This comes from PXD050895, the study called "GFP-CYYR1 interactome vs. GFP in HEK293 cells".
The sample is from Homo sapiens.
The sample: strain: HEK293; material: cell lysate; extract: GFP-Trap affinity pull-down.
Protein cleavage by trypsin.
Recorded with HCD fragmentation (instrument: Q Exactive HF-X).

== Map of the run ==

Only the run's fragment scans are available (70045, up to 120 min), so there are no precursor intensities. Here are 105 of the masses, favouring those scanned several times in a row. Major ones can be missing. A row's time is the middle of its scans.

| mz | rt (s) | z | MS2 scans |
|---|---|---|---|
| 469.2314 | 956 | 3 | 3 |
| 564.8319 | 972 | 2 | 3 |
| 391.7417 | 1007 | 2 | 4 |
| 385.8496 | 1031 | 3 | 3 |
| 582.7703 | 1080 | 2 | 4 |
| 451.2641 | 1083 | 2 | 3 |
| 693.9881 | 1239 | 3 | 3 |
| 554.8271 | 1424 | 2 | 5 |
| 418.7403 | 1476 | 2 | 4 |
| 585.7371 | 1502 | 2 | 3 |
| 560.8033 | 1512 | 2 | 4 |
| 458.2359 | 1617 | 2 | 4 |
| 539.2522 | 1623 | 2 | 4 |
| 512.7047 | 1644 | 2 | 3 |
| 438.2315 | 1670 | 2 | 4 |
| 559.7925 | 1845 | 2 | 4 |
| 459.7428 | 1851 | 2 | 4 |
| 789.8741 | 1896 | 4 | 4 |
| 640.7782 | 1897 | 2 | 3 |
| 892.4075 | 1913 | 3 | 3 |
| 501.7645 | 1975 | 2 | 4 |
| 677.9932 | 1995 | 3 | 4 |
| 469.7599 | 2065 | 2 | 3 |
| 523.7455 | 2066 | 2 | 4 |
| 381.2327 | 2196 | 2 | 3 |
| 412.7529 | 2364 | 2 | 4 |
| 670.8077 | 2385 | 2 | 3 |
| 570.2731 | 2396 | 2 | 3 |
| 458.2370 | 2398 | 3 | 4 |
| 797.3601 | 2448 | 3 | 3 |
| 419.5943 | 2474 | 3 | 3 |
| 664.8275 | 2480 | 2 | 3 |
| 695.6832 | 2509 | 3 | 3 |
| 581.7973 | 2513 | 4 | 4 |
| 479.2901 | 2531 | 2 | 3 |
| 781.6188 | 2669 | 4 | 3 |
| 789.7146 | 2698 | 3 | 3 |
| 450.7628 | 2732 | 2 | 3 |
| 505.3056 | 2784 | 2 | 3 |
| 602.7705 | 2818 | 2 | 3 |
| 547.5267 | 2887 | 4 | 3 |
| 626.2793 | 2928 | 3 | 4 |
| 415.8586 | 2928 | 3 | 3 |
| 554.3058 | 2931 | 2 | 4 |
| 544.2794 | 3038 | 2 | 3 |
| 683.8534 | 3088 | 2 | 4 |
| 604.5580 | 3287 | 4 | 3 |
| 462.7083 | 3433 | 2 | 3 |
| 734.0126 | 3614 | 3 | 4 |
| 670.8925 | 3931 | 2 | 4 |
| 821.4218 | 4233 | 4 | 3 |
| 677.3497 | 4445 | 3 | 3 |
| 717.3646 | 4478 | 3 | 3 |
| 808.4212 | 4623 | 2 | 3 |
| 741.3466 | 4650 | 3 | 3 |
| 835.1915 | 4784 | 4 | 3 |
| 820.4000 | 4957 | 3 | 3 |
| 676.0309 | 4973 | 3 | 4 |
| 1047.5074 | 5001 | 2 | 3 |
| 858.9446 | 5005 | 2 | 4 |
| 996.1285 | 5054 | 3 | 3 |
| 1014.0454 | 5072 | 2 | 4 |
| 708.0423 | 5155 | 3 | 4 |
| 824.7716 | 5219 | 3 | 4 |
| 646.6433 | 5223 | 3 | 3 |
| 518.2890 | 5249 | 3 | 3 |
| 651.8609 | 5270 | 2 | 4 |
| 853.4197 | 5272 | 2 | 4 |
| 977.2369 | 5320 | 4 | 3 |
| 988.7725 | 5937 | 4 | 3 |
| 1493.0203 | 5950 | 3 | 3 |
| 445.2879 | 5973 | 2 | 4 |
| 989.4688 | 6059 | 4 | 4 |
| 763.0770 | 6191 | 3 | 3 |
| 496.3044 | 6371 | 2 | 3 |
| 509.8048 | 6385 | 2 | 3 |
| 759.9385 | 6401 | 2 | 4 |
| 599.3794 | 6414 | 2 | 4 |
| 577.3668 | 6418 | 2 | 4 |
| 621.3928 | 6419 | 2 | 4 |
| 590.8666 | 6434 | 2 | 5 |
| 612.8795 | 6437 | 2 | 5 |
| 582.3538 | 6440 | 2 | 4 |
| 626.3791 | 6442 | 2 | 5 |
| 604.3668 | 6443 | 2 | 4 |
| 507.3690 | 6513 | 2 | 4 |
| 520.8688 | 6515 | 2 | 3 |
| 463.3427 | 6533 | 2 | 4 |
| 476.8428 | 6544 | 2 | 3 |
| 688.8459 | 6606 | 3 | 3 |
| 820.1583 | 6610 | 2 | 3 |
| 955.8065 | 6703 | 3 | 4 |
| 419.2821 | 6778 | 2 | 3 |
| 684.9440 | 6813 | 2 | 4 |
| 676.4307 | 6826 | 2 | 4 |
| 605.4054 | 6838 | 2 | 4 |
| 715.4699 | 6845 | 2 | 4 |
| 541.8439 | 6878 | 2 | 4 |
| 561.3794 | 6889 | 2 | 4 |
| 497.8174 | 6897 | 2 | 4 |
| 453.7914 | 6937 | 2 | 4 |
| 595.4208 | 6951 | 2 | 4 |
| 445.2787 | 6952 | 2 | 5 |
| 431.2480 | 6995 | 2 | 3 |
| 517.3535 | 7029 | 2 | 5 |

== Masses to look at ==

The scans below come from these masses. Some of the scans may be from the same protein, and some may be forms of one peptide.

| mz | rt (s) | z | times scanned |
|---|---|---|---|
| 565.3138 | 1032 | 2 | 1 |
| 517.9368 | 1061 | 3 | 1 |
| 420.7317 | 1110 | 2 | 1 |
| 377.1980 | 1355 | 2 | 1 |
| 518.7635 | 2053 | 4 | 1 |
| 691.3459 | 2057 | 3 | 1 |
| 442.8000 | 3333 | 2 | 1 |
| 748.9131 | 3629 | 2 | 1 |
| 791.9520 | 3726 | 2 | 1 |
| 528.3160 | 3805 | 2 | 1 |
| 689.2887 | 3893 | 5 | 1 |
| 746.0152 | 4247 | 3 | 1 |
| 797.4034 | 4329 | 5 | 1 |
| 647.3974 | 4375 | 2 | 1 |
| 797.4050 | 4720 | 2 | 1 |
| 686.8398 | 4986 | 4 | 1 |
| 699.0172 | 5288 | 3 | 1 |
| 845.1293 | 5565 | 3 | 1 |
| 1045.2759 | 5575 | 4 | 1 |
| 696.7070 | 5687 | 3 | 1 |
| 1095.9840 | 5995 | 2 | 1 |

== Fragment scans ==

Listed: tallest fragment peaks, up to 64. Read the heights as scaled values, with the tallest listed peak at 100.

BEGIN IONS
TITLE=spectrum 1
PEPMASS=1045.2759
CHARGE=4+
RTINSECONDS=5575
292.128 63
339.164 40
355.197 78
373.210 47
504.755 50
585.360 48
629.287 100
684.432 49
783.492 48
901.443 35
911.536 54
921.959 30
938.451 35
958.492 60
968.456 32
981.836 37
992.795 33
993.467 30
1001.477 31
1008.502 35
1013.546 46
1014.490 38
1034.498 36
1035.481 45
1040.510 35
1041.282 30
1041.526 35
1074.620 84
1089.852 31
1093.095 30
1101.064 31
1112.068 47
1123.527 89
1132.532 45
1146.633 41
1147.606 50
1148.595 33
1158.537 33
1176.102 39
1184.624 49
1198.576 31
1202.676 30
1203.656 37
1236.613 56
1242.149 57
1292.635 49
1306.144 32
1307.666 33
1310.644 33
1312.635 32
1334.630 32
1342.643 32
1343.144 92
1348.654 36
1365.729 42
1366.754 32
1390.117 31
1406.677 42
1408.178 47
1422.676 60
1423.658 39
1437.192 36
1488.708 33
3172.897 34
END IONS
Candidate: ILVLDDTNHERERLEQLFEM[Oxidation]ADQYQYQVVLVEPK with an M+1 precursor
How sure: less likely
Alternative assignments: ILVLDDTNHER[Deamidated]ERLEQLFEM[Oxidation]ADQYQYQVVLVEPK, less likely; ILVLDDTN[Deamidated]HERERLEQLFEM[Oxidation]ADQYQYQVVLVEPK, less likely; ILVLDDTNHERERLEQ[Deamidated]LFEM[Oxidation]ADQYQYQVVLVEPK, less likely
Source protein: 2',3'-cyclic-nucleotide 3'-phosphodiesterase (CNP, P09543), if the peptide is right
Ions assigned (first sequence): 373.210 is y3, 585.360 is y5, 684.432 is y6, 783.492 is y7, 1074.620 is y9, 1202.676 is y10, 1365.729 is y11, 1176.102 is b19^2, 1342.643 is b22^2, 1406.677 is b23^2, 355.197 is y3-H2O, 1040.510 is p-H2O^4, 1343.144 is b22^2 13C

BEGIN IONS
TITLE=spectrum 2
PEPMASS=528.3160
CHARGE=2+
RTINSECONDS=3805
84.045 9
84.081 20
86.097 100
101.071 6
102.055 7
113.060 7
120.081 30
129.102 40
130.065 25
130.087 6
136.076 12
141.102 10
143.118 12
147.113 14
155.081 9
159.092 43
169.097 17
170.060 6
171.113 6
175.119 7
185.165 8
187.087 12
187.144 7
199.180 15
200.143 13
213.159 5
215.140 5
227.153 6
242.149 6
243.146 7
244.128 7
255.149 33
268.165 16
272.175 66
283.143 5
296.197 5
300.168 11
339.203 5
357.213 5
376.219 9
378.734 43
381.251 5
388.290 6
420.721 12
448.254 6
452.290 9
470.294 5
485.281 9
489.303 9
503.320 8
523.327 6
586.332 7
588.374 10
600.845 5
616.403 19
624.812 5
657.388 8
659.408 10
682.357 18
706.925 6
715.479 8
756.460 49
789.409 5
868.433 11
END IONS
Candidate: WLPAVIAASK
How sure: almost certain
Source protein: Ubiquitin-like modifier-activating enzyme ATG7 (ATG7, O95352)
Ions assigned: 147.113 is y1, 376.219 is y4, 489.303 is y5, 588.374 is y6, 659.408 is y7, 756.460 is y8, 378.734 is y8^2, 300.168 is b2, 129.102 is y1-H2O, 130.087 is y1-NH3, 272.175 is a2, 141.102 is internal PA-CO, 143.118 is internal AV-CO, 169.097 is internal PA, 171.113 is internal AV, 185.165 is internal VI-CO, 213.159 is internal VI, 268.165 is internal PAV, 381.251 is internal LPAV, 452.290 is internal PAVIA, 523.327 is internal PAVIAA, 84.081 is immonium K-NH3, 86.097 is immonium L/I, 159.092 is immonium W

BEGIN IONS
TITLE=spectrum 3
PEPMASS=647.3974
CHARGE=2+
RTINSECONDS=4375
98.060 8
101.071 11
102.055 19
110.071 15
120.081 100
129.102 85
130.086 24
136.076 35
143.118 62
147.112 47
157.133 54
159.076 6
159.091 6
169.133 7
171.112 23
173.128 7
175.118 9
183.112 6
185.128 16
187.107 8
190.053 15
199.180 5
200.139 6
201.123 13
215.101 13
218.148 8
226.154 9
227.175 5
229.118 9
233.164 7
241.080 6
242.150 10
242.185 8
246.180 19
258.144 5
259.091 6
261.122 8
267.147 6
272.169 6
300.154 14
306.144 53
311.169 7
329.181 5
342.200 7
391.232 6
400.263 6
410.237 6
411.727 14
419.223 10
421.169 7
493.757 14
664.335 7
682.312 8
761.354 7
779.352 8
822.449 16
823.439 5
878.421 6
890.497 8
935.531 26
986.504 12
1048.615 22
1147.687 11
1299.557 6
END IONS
Candidate: [Gln->pyro-Glu]-QLREQIALLVK
How sure: highly likely
Source protein: M-phase inducer phosphatase 3 (CDC25C, P30307)
Ions assigned: 147.112 is y1, 246.180 is y2, 822.449 is b7, 411.727 is b7^2, 935.531 is b8, 1048.615 is b9, 1147.687 is b10, 129.102 is y1-H2O, 130.086 is y1-NH3, 101.071 is immonium Q, 102.055 is immonium E

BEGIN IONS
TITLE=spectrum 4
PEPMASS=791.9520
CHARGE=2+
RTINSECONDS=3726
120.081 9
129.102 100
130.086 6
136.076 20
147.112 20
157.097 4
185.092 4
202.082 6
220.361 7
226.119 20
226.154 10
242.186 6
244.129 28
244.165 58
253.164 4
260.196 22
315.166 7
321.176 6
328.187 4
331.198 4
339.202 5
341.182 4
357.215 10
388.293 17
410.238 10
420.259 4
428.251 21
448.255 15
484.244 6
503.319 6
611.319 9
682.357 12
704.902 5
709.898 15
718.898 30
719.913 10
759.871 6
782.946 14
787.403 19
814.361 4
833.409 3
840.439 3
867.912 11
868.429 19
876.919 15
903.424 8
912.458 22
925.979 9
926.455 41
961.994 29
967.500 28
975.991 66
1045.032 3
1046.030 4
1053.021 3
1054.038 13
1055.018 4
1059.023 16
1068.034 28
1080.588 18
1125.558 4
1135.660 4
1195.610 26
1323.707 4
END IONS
Candidate: unidentified

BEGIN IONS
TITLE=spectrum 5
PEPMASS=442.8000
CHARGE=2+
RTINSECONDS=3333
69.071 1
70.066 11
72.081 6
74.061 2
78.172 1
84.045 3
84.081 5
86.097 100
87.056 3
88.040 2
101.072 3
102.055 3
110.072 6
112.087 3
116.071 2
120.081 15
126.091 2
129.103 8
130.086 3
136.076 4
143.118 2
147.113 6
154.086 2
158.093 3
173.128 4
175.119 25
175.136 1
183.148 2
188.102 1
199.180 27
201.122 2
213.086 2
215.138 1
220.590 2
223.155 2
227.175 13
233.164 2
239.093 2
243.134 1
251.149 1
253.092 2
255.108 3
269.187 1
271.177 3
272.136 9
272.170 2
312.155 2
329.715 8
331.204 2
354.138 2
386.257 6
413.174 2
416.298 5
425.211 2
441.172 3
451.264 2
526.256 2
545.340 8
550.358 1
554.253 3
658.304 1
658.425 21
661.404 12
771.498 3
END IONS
Candidate: LLLERLK
How sure: more likely than not
Alternative assignments: LLEILRK, less likely
Source protein: Nck-associated protein 5 (NCKAP5, O14513) (or a close relative), if the peptide is right
Ions assigned (first sequence): 147.113 is y1, 416.298 is y3, 545.340 is y4, 658.425 is y5, 329.715 is y5^2, 386.257 is y6^2, 227.175 is b2, 129.103 is y1-H2O, 130.086 is y1-NH3, 199.180 is a2, 215.138 is internal LE-CO, 243.134 is internal LE, 84.045 is immonium E-H2O, 84.081 is immonium K-NH3, 86.097 is immonium L/I, 102.055 is immonium E, 112.087 is immonium R-NH3

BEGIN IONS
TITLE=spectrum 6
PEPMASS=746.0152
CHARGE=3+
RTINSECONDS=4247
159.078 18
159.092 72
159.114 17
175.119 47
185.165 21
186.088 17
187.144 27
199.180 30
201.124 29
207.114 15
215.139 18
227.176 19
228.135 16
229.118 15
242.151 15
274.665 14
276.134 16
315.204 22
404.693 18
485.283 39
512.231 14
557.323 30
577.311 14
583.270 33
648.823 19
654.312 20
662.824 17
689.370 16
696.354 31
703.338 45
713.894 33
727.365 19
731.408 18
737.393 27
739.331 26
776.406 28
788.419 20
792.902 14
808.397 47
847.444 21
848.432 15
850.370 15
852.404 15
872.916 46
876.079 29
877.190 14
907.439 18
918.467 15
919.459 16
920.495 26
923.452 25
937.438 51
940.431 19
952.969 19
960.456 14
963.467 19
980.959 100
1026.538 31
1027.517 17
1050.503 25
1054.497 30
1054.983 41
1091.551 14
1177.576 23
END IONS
Candidate: GAFSEEYKRLDEDLAAYCR
How sure: almost certain
Source protein: 2',3'-cyclic-nucleotide 3'-phosphodiesterase (CNP, P09543)
Ions assigned: 175.119 is y1, 512.231 is y4, 583.270 is y5, 696.354 is y6, 940.431 is y8, 662.824 is y11^2, 808.397 is y13^2, 872.916 is y14^2, 937.438 is y15^2, 980.959 is y16^2, 1054.497 is y17^2, 703.338 is y17^3, 276.134 is b3, 648.823 is b11^2, 654.312 is y11-NH3^2, 1050.503 is b9-H2O, 577.311 is internal EYKR

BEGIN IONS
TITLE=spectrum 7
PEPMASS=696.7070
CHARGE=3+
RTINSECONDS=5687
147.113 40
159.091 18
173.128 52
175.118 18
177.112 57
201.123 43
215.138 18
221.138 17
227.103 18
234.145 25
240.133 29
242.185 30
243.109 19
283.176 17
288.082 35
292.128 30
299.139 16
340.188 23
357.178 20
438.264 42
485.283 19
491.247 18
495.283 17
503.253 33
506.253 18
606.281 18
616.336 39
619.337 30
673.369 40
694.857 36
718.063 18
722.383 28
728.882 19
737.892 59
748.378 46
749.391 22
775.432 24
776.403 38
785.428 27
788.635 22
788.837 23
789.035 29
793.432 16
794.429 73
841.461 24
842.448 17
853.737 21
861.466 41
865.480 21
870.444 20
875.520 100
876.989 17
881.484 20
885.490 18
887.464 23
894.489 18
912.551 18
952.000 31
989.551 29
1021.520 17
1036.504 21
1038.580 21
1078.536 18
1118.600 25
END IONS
Candidate: SLNQYPALYYPELYILK
How sure: highly likely
Source protein: M-phase inducer phosphatase 3 (CDC25C, P30307)
Ions assigned: 147.113 is y1, 875.520 is y7, 438.264 is y7^2, 1038.580 is y8, 201.123 is b2, 606.281 is b5, 887.464 is b8, 242.185 is y2-H2O, 870.444 is b8-NH3, 173.128 is a2

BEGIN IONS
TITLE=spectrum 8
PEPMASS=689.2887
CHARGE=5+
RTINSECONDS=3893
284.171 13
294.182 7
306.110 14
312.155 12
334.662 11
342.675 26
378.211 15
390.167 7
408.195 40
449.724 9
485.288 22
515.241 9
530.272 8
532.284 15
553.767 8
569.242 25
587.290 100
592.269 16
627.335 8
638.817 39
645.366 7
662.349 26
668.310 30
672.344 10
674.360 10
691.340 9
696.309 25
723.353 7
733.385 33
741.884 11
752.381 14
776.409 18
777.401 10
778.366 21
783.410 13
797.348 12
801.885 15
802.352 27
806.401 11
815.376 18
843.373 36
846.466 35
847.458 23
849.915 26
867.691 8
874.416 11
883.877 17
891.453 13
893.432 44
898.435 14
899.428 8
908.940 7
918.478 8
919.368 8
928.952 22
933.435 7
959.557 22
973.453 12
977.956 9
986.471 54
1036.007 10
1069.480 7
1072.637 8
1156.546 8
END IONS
Candidate: GGYRDFFPEYMELCE[Dehydrated]PQSYCPM[Oxidation]HHQDHK
How sure: less likely
Alternative assignments: GGYRDFFPEYMELCEPQS[Dehydrated]YCPM[Oxidation]HHQDHK, less likely; GGYRDFFPEYMELCEPQSYCPM[Oxidation]HHQD[Dehydrated]HK, less likely; GGYRDFFPEYM[Oxidation]ELCEPQS[Dehydrated]YCPMHHQDHK, less likely
Source protein: M-phase inducer phosphatase 3 (CDC25C, P30307), if the peptide is right
Ions assigned (first sequence): 284.171 is y2, 919.368 is y15^2, 696.309 is b6, 843.373 is b7, 1069.480 is b9, 668.310 is a6

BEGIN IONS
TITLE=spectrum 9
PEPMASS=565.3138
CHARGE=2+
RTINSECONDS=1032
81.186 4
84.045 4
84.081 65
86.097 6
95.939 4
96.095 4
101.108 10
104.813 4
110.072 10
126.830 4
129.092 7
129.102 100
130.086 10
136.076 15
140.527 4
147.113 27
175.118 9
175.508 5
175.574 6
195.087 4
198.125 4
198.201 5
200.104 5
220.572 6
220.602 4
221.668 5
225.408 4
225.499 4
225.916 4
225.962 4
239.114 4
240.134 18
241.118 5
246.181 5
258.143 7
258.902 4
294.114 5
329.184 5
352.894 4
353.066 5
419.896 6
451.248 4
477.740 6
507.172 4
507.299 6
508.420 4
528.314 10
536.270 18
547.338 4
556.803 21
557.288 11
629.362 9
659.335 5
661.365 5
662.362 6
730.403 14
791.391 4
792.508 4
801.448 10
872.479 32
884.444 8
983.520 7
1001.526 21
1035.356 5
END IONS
Candidate: KEAATTGPQVK
How sure: almost certain
Source protein: Zinc finger CCCH domain-containing protein 18 (ZC3H18, Q86VM9)
Ions assigned: 147.113 is y1, 246.181 is y2, 528.314 is y5, 629.362 is y6, 730.403 is y7, 801.448 is y8, 872.479 is y9, 1001.526 is y10, 258.143 is b2, 329.184 is b3, 659.335 is b7, 884.444 is b9, 983.520 is b10, 129.102 is y1-H2O, 130.086 is y1-NH3, 240.134 is b2-H2O, 241.118 is b2-NH3, 101.108 is a1, 556.803 is p-NH3^2, 84.045 is immonium E-H2O, 84.081 is immonium K-NH3

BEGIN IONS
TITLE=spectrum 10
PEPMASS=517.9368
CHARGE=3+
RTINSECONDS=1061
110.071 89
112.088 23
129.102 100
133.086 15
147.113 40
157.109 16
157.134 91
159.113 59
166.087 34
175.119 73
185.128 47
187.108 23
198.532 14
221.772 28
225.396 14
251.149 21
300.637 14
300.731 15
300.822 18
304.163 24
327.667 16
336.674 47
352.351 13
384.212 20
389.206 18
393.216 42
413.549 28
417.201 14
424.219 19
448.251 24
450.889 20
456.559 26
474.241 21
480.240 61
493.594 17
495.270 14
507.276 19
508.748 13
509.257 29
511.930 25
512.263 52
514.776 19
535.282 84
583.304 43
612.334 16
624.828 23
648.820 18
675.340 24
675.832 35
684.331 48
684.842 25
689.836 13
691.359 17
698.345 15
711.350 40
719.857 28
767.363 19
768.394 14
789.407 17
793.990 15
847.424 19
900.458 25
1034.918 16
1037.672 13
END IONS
Candidate: LASDHKDIHSSVSR
How sure: highly likely
Source protein: E3 ubiquitin-protein transferase RMND5A (RMND5A, Q9H871) (or a close relative)
Ions assigned: 175.119 is y1, 448.251 is y4, 535.282 is y5, 336.674 is y6^2, 393.216 is y7^2, 900.458 is y8, 514.776 is y9^2, 583.304 is y10^2, 684.331 is y12^2, 456.559 is y12^3, 719.857 is y13^2, 480.240 is y13^3, 185.128 is b2, 767.363 is b7, 509.257 is b9^2, 157.109 is y1-H2O, 327.667 is y6-H2O^2, 768.394 is y7-NH3, 384.212 is y7-H2O^2, 675.340 is y12-H2O^2, 675.832 is y12-NH3^2, 711.350 is y13-NH3^2, 157.134 is a2, 511.930 is p-H2O^3, 512.263 is p-NH3^3, 159.113 is internal SV-CO, 187.108 is internal SV, 251.149 is internal IH, 110.071 is immonium H, 112.088 is immonium R-NH3

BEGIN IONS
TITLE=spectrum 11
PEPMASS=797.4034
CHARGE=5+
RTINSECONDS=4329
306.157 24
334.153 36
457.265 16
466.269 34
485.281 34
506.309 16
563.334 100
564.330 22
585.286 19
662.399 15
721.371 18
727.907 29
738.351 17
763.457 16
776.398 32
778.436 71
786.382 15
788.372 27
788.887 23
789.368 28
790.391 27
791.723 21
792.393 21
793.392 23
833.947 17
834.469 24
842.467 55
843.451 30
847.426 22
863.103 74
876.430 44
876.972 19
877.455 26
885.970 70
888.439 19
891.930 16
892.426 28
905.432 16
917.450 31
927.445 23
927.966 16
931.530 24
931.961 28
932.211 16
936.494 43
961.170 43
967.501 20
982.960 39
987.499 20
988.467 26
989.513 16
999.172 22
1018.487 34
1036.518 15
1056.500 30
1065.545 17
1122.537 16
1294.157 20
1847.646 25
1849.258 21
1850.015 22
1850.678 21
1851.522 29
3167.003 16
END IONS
Candidate: LYKDDQLLDDGKTLGECGFTSQTARPQAPATVGLAFR
How sure: highly likely
Source protein: Elongin-B (ELOB, Q15370)
Ions assigned: 506.309 is y4, 563.334 is y5, 662.399 is y6, 763.457 is y7, 834.469 is y8, 931.530 is y9, 466.269 is y9^2, 727.907 is y14^2, 778.436 is y15^2, 842.467 is y16^2, 885.970 is y17^2, 936.494 is y18^2, 1036.518 is y30^3, 876.430 is b7, 989.513 is b8, 982.960 is b18^2, 1056.500 is b19^2, 738.351 is b20^3, 457.265 is y9-H2O^2, 833.947 is y16-NH3^2, 876.972 is y17-H2O^2, 877.455 is y17-NH3^2

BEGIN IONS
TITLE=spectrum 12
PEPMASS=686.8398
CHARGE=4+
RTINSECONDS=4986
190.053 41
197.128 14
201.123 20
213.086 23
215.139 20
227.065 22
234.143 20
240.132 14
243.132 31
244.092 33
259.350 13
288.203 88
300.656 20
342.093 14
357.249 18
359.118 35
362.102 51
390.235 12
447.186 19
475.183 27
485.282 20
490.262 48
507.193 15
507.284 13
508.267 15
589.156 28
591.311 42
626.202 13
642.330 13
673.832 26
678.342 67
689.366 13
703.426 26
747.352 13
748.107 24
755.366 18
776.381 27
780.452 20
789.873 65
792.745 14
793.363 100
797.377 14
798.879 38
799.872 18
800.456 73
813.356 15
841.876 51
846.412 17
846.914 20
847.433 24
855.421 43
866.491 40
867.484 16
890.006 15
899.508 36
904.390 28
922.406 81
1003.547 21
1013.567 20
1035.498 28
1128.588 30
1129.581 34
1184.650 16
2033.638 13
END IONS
Candidate: KEIEKFLDPDMYSLLEDSTSDLR
How sure: almost certain
Source protein: GPN-loop GTPase 3 (GPN3, Q9UHW5)
Ions assigned: 288.203 is y2, 490.262 is y4, 591.311 is y5, 678.342 is y6, 793.363 is y7, 922.406 is y8, 1035.498 is y9, 1003.547 is b8, 673.832 is b11^2, 755.366 is b12^2, 798.879 is b13^2, 855.421 is b14^2, 904.390 is y8-H2O, 240.132 is b2-H2O, 789.873 is b13-H2O^2, 846.412 is b14-H2O^2, 846.914 is b14-NH3^2, 201.123 is internal SL, 213.086 is internal DP, 215.139 is internal EI-CO, 243.132 is internal EI, 507.193 is internal PDMY

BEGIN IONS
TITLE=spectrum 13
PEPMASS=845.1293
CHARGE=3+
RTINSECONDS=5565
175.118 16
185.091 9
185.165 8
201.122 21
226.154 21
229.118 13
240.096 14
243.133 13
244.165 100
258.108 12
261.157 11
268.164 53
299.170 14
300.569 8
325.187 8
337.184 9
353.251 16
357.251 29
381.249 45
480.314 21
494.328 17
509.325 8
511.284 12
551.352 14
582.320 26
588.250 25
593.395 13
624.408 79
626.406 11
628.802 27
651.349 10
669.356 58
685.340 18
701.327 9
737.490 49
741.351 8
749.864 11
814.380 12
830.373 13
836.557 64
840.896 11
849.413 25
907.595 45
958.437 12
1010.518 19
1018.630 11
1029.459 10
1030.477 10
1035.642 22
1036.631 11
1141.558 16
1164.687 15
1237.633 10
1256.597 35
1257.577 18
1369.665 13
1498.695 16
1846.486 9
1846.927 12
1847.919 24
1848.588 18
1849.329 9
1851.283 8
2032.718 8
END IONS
Candidate: KEGPVASPPFMDLEQAVLPAVIPK
How sure: almost certain
Source protein: Serine/threonine-protein kinase WNK1 (WNK1, Q9H4A3)
Ions assigned: 244.165 is y2, 357.251 is y3, 624.408 is y6, 737.490 is y7, 836.557 is y8, 907.595 is y9, 1035.642 is y10, 1164.687 is y11, 511.284 is b5, 582.320 is b6, 669.356 is b7, 1010.518 is b10, 1141.558 is b11, 1256.597 is b12, 628.802 is b12^2, 1369.665 is b13, 685.340 is b13^2, 749.864 is b14^2, 849.413 is b16^2, 226.154 is y2-H2O, 1018.630 is y10-NH3, 651.349 is b7-H2O, 741.351 is b14-NH3^2, 840.896 is b16-NH3^2, 185.091 is internal SP, 201.122 is internal DL-CO, 229.118 is internal DL, 240.096 is internal EQ-H2O, 243.133 is internal LE, 258.108 is internal EQ, 268.164 is internal PVA, 299.170 is internal QAV, 325.187 is internal GPVA, 381.249 is internal AVLP, 588.250 is internal PPFMD, 701.327 is internal PPFMDL

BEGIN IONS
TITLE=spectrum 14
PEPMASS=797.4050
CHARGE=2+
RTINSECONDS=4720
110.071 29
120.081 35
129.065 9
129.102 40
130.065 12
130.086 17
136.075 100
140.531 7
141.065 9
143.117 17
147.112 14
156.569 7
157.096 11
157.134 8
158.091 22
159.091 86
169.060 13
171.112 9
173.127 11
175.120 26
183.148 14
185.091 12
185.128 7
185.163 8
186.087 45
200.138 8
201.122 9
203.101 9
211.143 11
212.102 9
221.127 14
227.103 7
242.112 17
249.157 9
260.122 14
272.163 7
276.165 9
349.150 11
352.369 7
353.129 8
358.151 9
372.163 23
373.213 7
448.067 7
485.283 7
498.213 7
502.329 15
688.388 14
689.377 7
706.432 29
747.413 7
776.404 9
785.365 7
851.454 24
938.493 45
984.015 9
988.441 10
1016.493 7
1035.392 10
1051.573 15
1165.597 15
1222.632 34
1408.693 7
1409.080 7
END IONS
Candidate: NAWGNLSYADLITR
How sure: almost certain
Source protein: Forkhead box protein O3 (FOXO3, O43524) (or a close relative)
Ions assigned: 175.120 is y1, 276.165 is y2, 502.329 is y4, 688.388 is y6, 851.454 is y7, 938.493 is y8, 1051.573 is y9, 1165.597 is y10, 1222.632 is y11, 1408.693 is y12, 186.087 is b2, 372.163 is b3, 169.060 is b2-NH3, 158.091 is a2, 173.127 is internal LS-CO, 201.122 is internal LS, 358.151 is internal WGN, 136.075 is immonium Y, 159.091 is immonium W

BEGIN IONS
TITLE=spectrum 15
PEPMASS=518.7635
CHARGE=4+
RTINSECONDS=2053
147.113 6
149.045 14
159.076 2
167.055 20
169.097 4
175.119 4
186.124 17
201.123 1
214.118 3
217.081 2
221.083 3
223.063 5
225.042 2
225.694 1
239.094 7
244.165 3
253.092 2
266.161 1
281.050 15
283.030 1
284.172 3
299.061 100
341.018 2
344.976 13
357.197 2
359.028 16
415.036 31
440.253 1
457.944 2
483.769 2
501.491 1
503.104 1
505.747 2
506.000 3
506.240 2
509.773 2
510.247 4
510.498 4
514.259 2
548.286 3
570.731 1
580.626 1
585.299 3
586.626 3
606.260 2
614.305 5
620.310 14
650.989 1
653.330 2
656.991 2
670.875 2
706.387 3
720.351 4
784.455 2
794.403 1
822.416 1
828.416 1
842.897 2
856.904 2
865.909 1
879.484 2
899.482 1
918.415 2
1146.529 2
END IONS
Candidate: NVTDSLRESEIDKATEHK
How sure: almost certain
Source protein: Oxysterol-binding protein-related protein 11 (OSBPL11, Q9BXB4)
Ions assigned: 147.113 is y1, 284.172 is y2, 514.259 is y4, 585.299 is y5, 357.197 is y6^2, 828.416 is y7, 548.286 is y14^3, 586.626 is y15^3, 620.310 is y16^3, 653.330 is y17^3, 214.118 is b2, 266.161 is y2-H2O, 186.124 is a2

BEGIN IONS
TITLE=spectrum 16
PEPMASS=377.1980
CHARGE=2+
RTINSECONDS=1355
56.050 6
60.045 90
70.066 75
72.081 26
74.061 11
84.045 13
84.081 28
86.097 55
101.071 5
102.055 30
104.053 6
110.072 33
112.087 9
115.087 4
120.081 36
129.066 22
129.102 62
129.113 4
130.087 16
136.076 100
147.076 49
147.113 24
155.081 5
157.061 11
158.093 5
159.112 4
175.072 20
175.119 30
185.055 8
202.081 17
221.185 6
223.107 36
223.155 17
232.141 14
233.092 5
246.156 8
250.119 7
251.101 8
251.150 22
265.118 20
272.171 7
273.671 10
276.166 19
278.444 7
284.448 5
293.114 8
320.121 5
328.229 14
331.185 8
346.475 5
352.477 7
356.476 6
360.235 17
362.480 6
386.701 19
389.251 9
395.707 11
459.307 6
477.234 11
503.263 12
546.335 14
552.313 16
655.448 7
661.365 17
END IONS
Candidate: unidentified

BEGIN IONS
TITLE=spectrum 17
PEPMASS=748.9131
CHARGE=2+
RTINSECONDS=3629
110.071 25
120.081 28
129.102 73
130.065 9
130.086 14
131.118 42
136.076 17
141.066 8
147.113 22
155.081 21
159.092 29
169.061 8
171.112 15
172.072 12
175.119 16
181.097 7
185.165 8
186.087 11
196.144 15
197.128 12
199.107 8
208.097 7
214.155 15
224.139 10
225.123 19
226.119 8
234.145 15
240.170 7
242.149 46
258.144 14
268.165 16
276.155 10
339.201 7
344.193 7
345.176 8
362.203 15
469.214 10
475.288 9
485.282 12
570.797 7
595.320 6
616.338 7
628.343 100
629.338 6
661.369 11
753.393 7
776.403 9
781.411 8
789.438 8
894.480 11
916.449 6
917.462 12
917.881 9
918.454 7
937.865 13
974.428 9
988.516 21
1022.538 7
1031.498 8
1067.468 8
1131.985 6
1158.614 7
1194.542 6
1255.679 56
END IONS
Candidate: LQPGIAQQWIQSK
How sure: almost certain
Source protein: Receptor-interacting serine/threonine-protein kinase 2 (RIPK2, O43353)
Ions assigned: 147.113 is y1, 234.145 is y2, 362.203 is y3, 475.288 is y4, 661.369 is y5, 988.516 is y8, 1158.614 is y10, 1255.679 is y11, 628.343 is y11^2, 242.149 is b2, 339.201 is b3, 1022.538 is b9, 129.102 is y1-H2O, 130.086 is y1-NH3, 344.193 is y3-H2O, 345.176 is y3-NH3, 224.139 is b2-H2O, 225.123 is b2-NH3, 214.155 is a2, 155.081 is internal PG, 171.112 is internal GI, 226.119 is internal QP, 268.165 is internal PGI, 595.320 is internal PGIAQQ, 159.092 is immonium W

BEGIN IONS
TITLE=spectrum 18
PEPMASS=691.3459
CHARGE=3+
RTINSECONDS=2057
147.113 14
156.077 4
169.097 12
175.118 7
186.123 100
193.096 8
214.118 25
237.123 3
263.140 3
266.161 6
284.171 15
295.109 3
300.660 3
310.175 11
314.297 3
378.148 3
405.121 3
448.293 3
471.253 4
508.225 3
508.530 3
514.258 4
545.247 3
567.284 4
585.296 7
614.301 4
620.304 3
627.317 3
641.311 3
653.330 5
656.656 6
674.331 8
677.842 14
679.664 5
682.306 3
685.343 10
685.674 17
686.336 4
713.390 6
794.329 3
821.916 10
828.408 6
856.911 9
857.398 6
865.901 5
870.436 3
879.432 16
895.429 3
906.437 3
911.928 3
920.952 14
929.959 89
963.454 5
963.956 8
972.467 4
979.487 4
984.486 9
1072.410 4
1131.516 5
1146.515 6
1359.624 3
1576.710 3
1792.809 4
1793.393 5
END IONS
Same neutral mass as scan 15, in a different charge state and at about the same time. The peaks in common include that scan's b2, y1, y2, y4, y5, y7, y16^3 and y17^3.
Candidate: NVTDSLRESEIDKATEHK
How sure: almost certain
Source protein: Oxysterol-binding protein-related protein 11 (OSBPL11, Q9BXB4)
Ions assigned: 147.113 is y1, 284.171 is y2, 514.258 is y4, 585.296 is y5, 713.390 is y6, 828.408 is y7, 471.253 is y8^2, 821.916 is y14^2, 879.432 is y15^2, 929.959 is y16^2, 620.304 is y16^3, 979.487 is y17^2, 653.330 is y17^3, 214.118 is b2, 1131.516 is b10, 1359.624 is b12, 963.454 is b17^2, 266.161 is y2-H2O, 567.284 is y5-H2O, 870.436 is y15-H2O^2, 920.952 is y16-H2O^2, 984.486 is b9-H2O, 614.301 is b11-NH3^2, 186.123 is a2, 685.343 is p-H2O^3, 685.674 is p-NH3^3, 963.956 is b17^2 13C

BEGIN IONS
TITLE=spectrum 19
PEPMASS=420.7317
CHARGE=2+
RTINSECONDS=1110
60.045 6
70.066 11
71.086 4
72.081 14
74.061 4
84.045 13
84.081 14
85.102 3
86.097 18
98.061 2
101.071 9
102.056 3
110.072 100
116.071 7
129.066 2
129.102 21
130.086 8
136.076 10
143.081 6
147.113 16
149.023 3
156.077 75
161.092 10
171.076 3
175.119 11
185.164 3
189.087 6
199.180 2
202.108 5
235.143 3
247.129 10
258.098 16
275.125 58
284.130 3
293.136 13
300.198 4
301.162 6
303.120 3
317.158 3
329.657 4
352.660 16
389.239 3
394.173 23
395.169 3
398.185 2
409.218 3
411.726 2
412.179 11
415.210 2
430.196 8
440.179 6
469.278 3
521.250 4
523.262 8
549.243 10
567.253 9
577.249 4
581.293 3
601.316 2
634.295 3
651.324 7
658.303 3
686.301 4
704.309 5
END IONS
Candidate: SNHILEK
How sure: more likely than not
Source protein: Kinetochore-associated protein 1 (KNTC1, P50748), if the peptide is right
Ions assigned: 147.113 is y1, 389.239 is y3, 129.102 is y1-H2O, 130.086 is y1-NH3, 60.045 is a1, 411.726 is p-H2O^2, 84.045 is immonium E-H2O, 84.081 is immonium K-NH3, 86.097 is immonium L/I, 102.056 is immonium E, 110.072 is immonium H

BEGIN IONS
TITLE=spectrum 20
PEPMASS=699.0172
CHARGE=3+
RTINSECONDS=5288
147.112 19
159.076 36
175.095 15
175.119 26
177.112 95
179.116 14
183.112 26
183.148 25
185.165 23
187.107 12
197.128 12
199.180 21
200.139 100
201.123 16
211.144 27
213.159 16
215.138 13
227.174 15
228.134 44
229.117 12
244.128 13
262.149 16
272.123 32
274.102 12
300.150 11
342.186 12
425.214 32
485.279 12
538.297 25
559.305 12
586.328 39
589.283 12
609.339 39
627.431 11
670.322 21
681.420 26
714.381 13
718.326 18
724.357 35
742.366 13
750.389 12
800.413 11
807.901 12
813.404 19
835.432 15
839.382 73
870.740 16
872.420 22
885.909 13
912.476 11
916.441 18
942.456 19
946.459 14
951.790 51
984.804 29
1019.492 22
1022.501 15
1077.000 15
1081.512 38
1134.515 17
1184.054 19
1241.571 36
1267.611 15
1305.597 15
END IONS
Candidate: NLPIMSTASVEIDDALYSR
How sure: almost certain
Source protein: Ubiquitin-like modifier-activating enzyme 6 (UBA6, A0AVT1)
Ions assigned: 175.119 is y1, 262.149 is y2, 425.214 is y3, 538.297 is y4, 609.339 is y5, 724.357 is y6, 839.382 is y7, 1081.512 is y9, 1267.611 is y11, 228.134 is b2, 200.139 is a2, 342.186 is internal PIM

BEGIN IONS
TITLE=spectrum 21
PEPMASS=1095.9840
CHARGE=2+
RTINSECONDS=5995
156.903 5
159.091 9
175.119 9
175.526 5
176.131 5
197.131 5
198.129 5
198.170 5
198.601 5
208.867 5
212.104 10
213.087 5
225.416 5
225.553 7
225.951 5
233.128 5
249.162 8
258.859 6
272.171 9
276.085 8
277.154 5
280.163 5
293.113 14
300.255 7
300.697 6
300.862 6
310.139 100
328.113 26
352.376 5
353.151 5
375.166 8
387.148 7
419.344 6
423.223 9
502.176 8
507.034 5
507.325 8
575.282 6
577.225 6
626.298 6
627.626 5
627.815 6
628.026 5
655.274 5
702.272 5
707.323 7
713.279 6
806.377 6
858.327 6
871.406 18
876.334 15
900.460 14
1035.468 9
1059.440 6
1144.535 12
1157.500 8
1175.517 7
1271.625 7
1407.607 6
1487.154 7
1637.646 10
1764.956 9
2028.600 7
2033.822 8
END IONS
Candidate: SSPDDPNYSLVDDYSLLYQ
How sure: highly likely
Source protein: Proline-serine-threonine phosphatase-interacting protein 2 (PSTPIP2, Q9H939)
Ions assigned: 310.139 is y2, 423.223 is y3, 387.148 is b4, 502.176 is b5, 876.334 is b8, 1175.517 is b11, 293.113 is y2-NH3, 858.327 is b8-H2O, 1157.500 is b11-H2O, 1637.646 is b15-H2O, 328.113 is internal PDD, 375.166 is internal PNY, 575.282 is internal PNYSL, 702.272 is internal PDDPNY

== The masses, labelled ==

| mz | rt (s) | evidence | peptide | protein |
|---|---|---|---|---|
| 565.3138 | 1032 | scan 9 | KEAATTGPQVK | ZC3H18 |
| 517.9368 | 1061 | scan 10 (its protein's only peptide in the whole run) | LASDHKDIHSSVSR | RMND5A (or a close relative) (rests on one peptide) |
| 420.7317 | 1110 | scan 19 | SNHILEK (uncertain) | KNTC1, if the peptide is right |
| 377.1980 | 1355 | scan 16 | unknown | - |
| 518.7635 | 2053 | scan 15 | NVTDSLRESEIDKATEHK | OSBPL11 |
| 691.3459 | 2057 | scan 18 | NVTDSLRESEIDKATEHK | OSBPL11 |
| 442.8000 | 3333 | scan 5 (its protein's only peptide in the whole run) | LLLERLK (uncertain) | NCKAP5 (or a close relative), if the peptide is right (rests on one peptide) |
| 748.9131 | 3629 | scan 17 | LQPGIAQQWIQSK | RIPK2 |
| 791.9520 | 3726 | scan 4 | unknown | - |
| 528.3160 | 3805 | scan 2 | WLPAVIAASK | ATG7 |
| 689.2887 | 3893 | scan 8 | GGYRDFFPEYMELCE[Dehydrated]PQSYCPM[Oxidation]HHQDHK (only a guess) | CDC25C, if the peptide is right |
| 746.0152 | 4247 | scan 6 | GAFSEEYKRLDEDLAAYCR | CNP |
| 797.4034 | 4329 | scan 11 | LYKDDQLLDDGKTLGECGFTSQTARPQAPATVGLAFR | ELOB |
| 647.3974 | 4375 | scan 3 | [Gln->pyro-Glu]-QLREQIALLVK | CDC25C |
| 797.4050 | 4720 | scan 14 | NAWGNLSYADLITR | FOXO3 (or a close relative) |
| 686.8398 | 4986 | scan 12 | KEIEKFLDPDMYSLLEDSTSDLR | GPN3 |
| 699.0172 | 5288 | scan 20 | NLPIMSTASVEIDDALYSR | UBA6 |
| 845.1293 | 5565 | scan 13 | KEGPVASPPFMDLEQAVLPAVIPK | WNK1 |
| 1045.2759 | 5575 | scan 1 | ILVLDDTNHERERLEQLFEM[Oxidation]ADQYQYQVVLVEPK with an M+1 precursor (only a guess) | CNP, if the peptide is right |
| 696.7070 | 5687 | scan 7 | SLNQYPALYYPELYILK | CDC25C |
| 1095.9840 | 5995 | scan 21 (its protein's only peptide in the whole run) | SSPDDPNYSLVDDYSLLYQ | PSTPIP2 (rests on one peptide) |

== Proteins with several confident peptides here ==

- Scans 3 and 7: 2 peptides of M-phase inducer phosphatase 3 (CDC25C, P30307). These scans cover residues 397-413 and 459-469 of its 473 residues. Scan 8 may belong here too.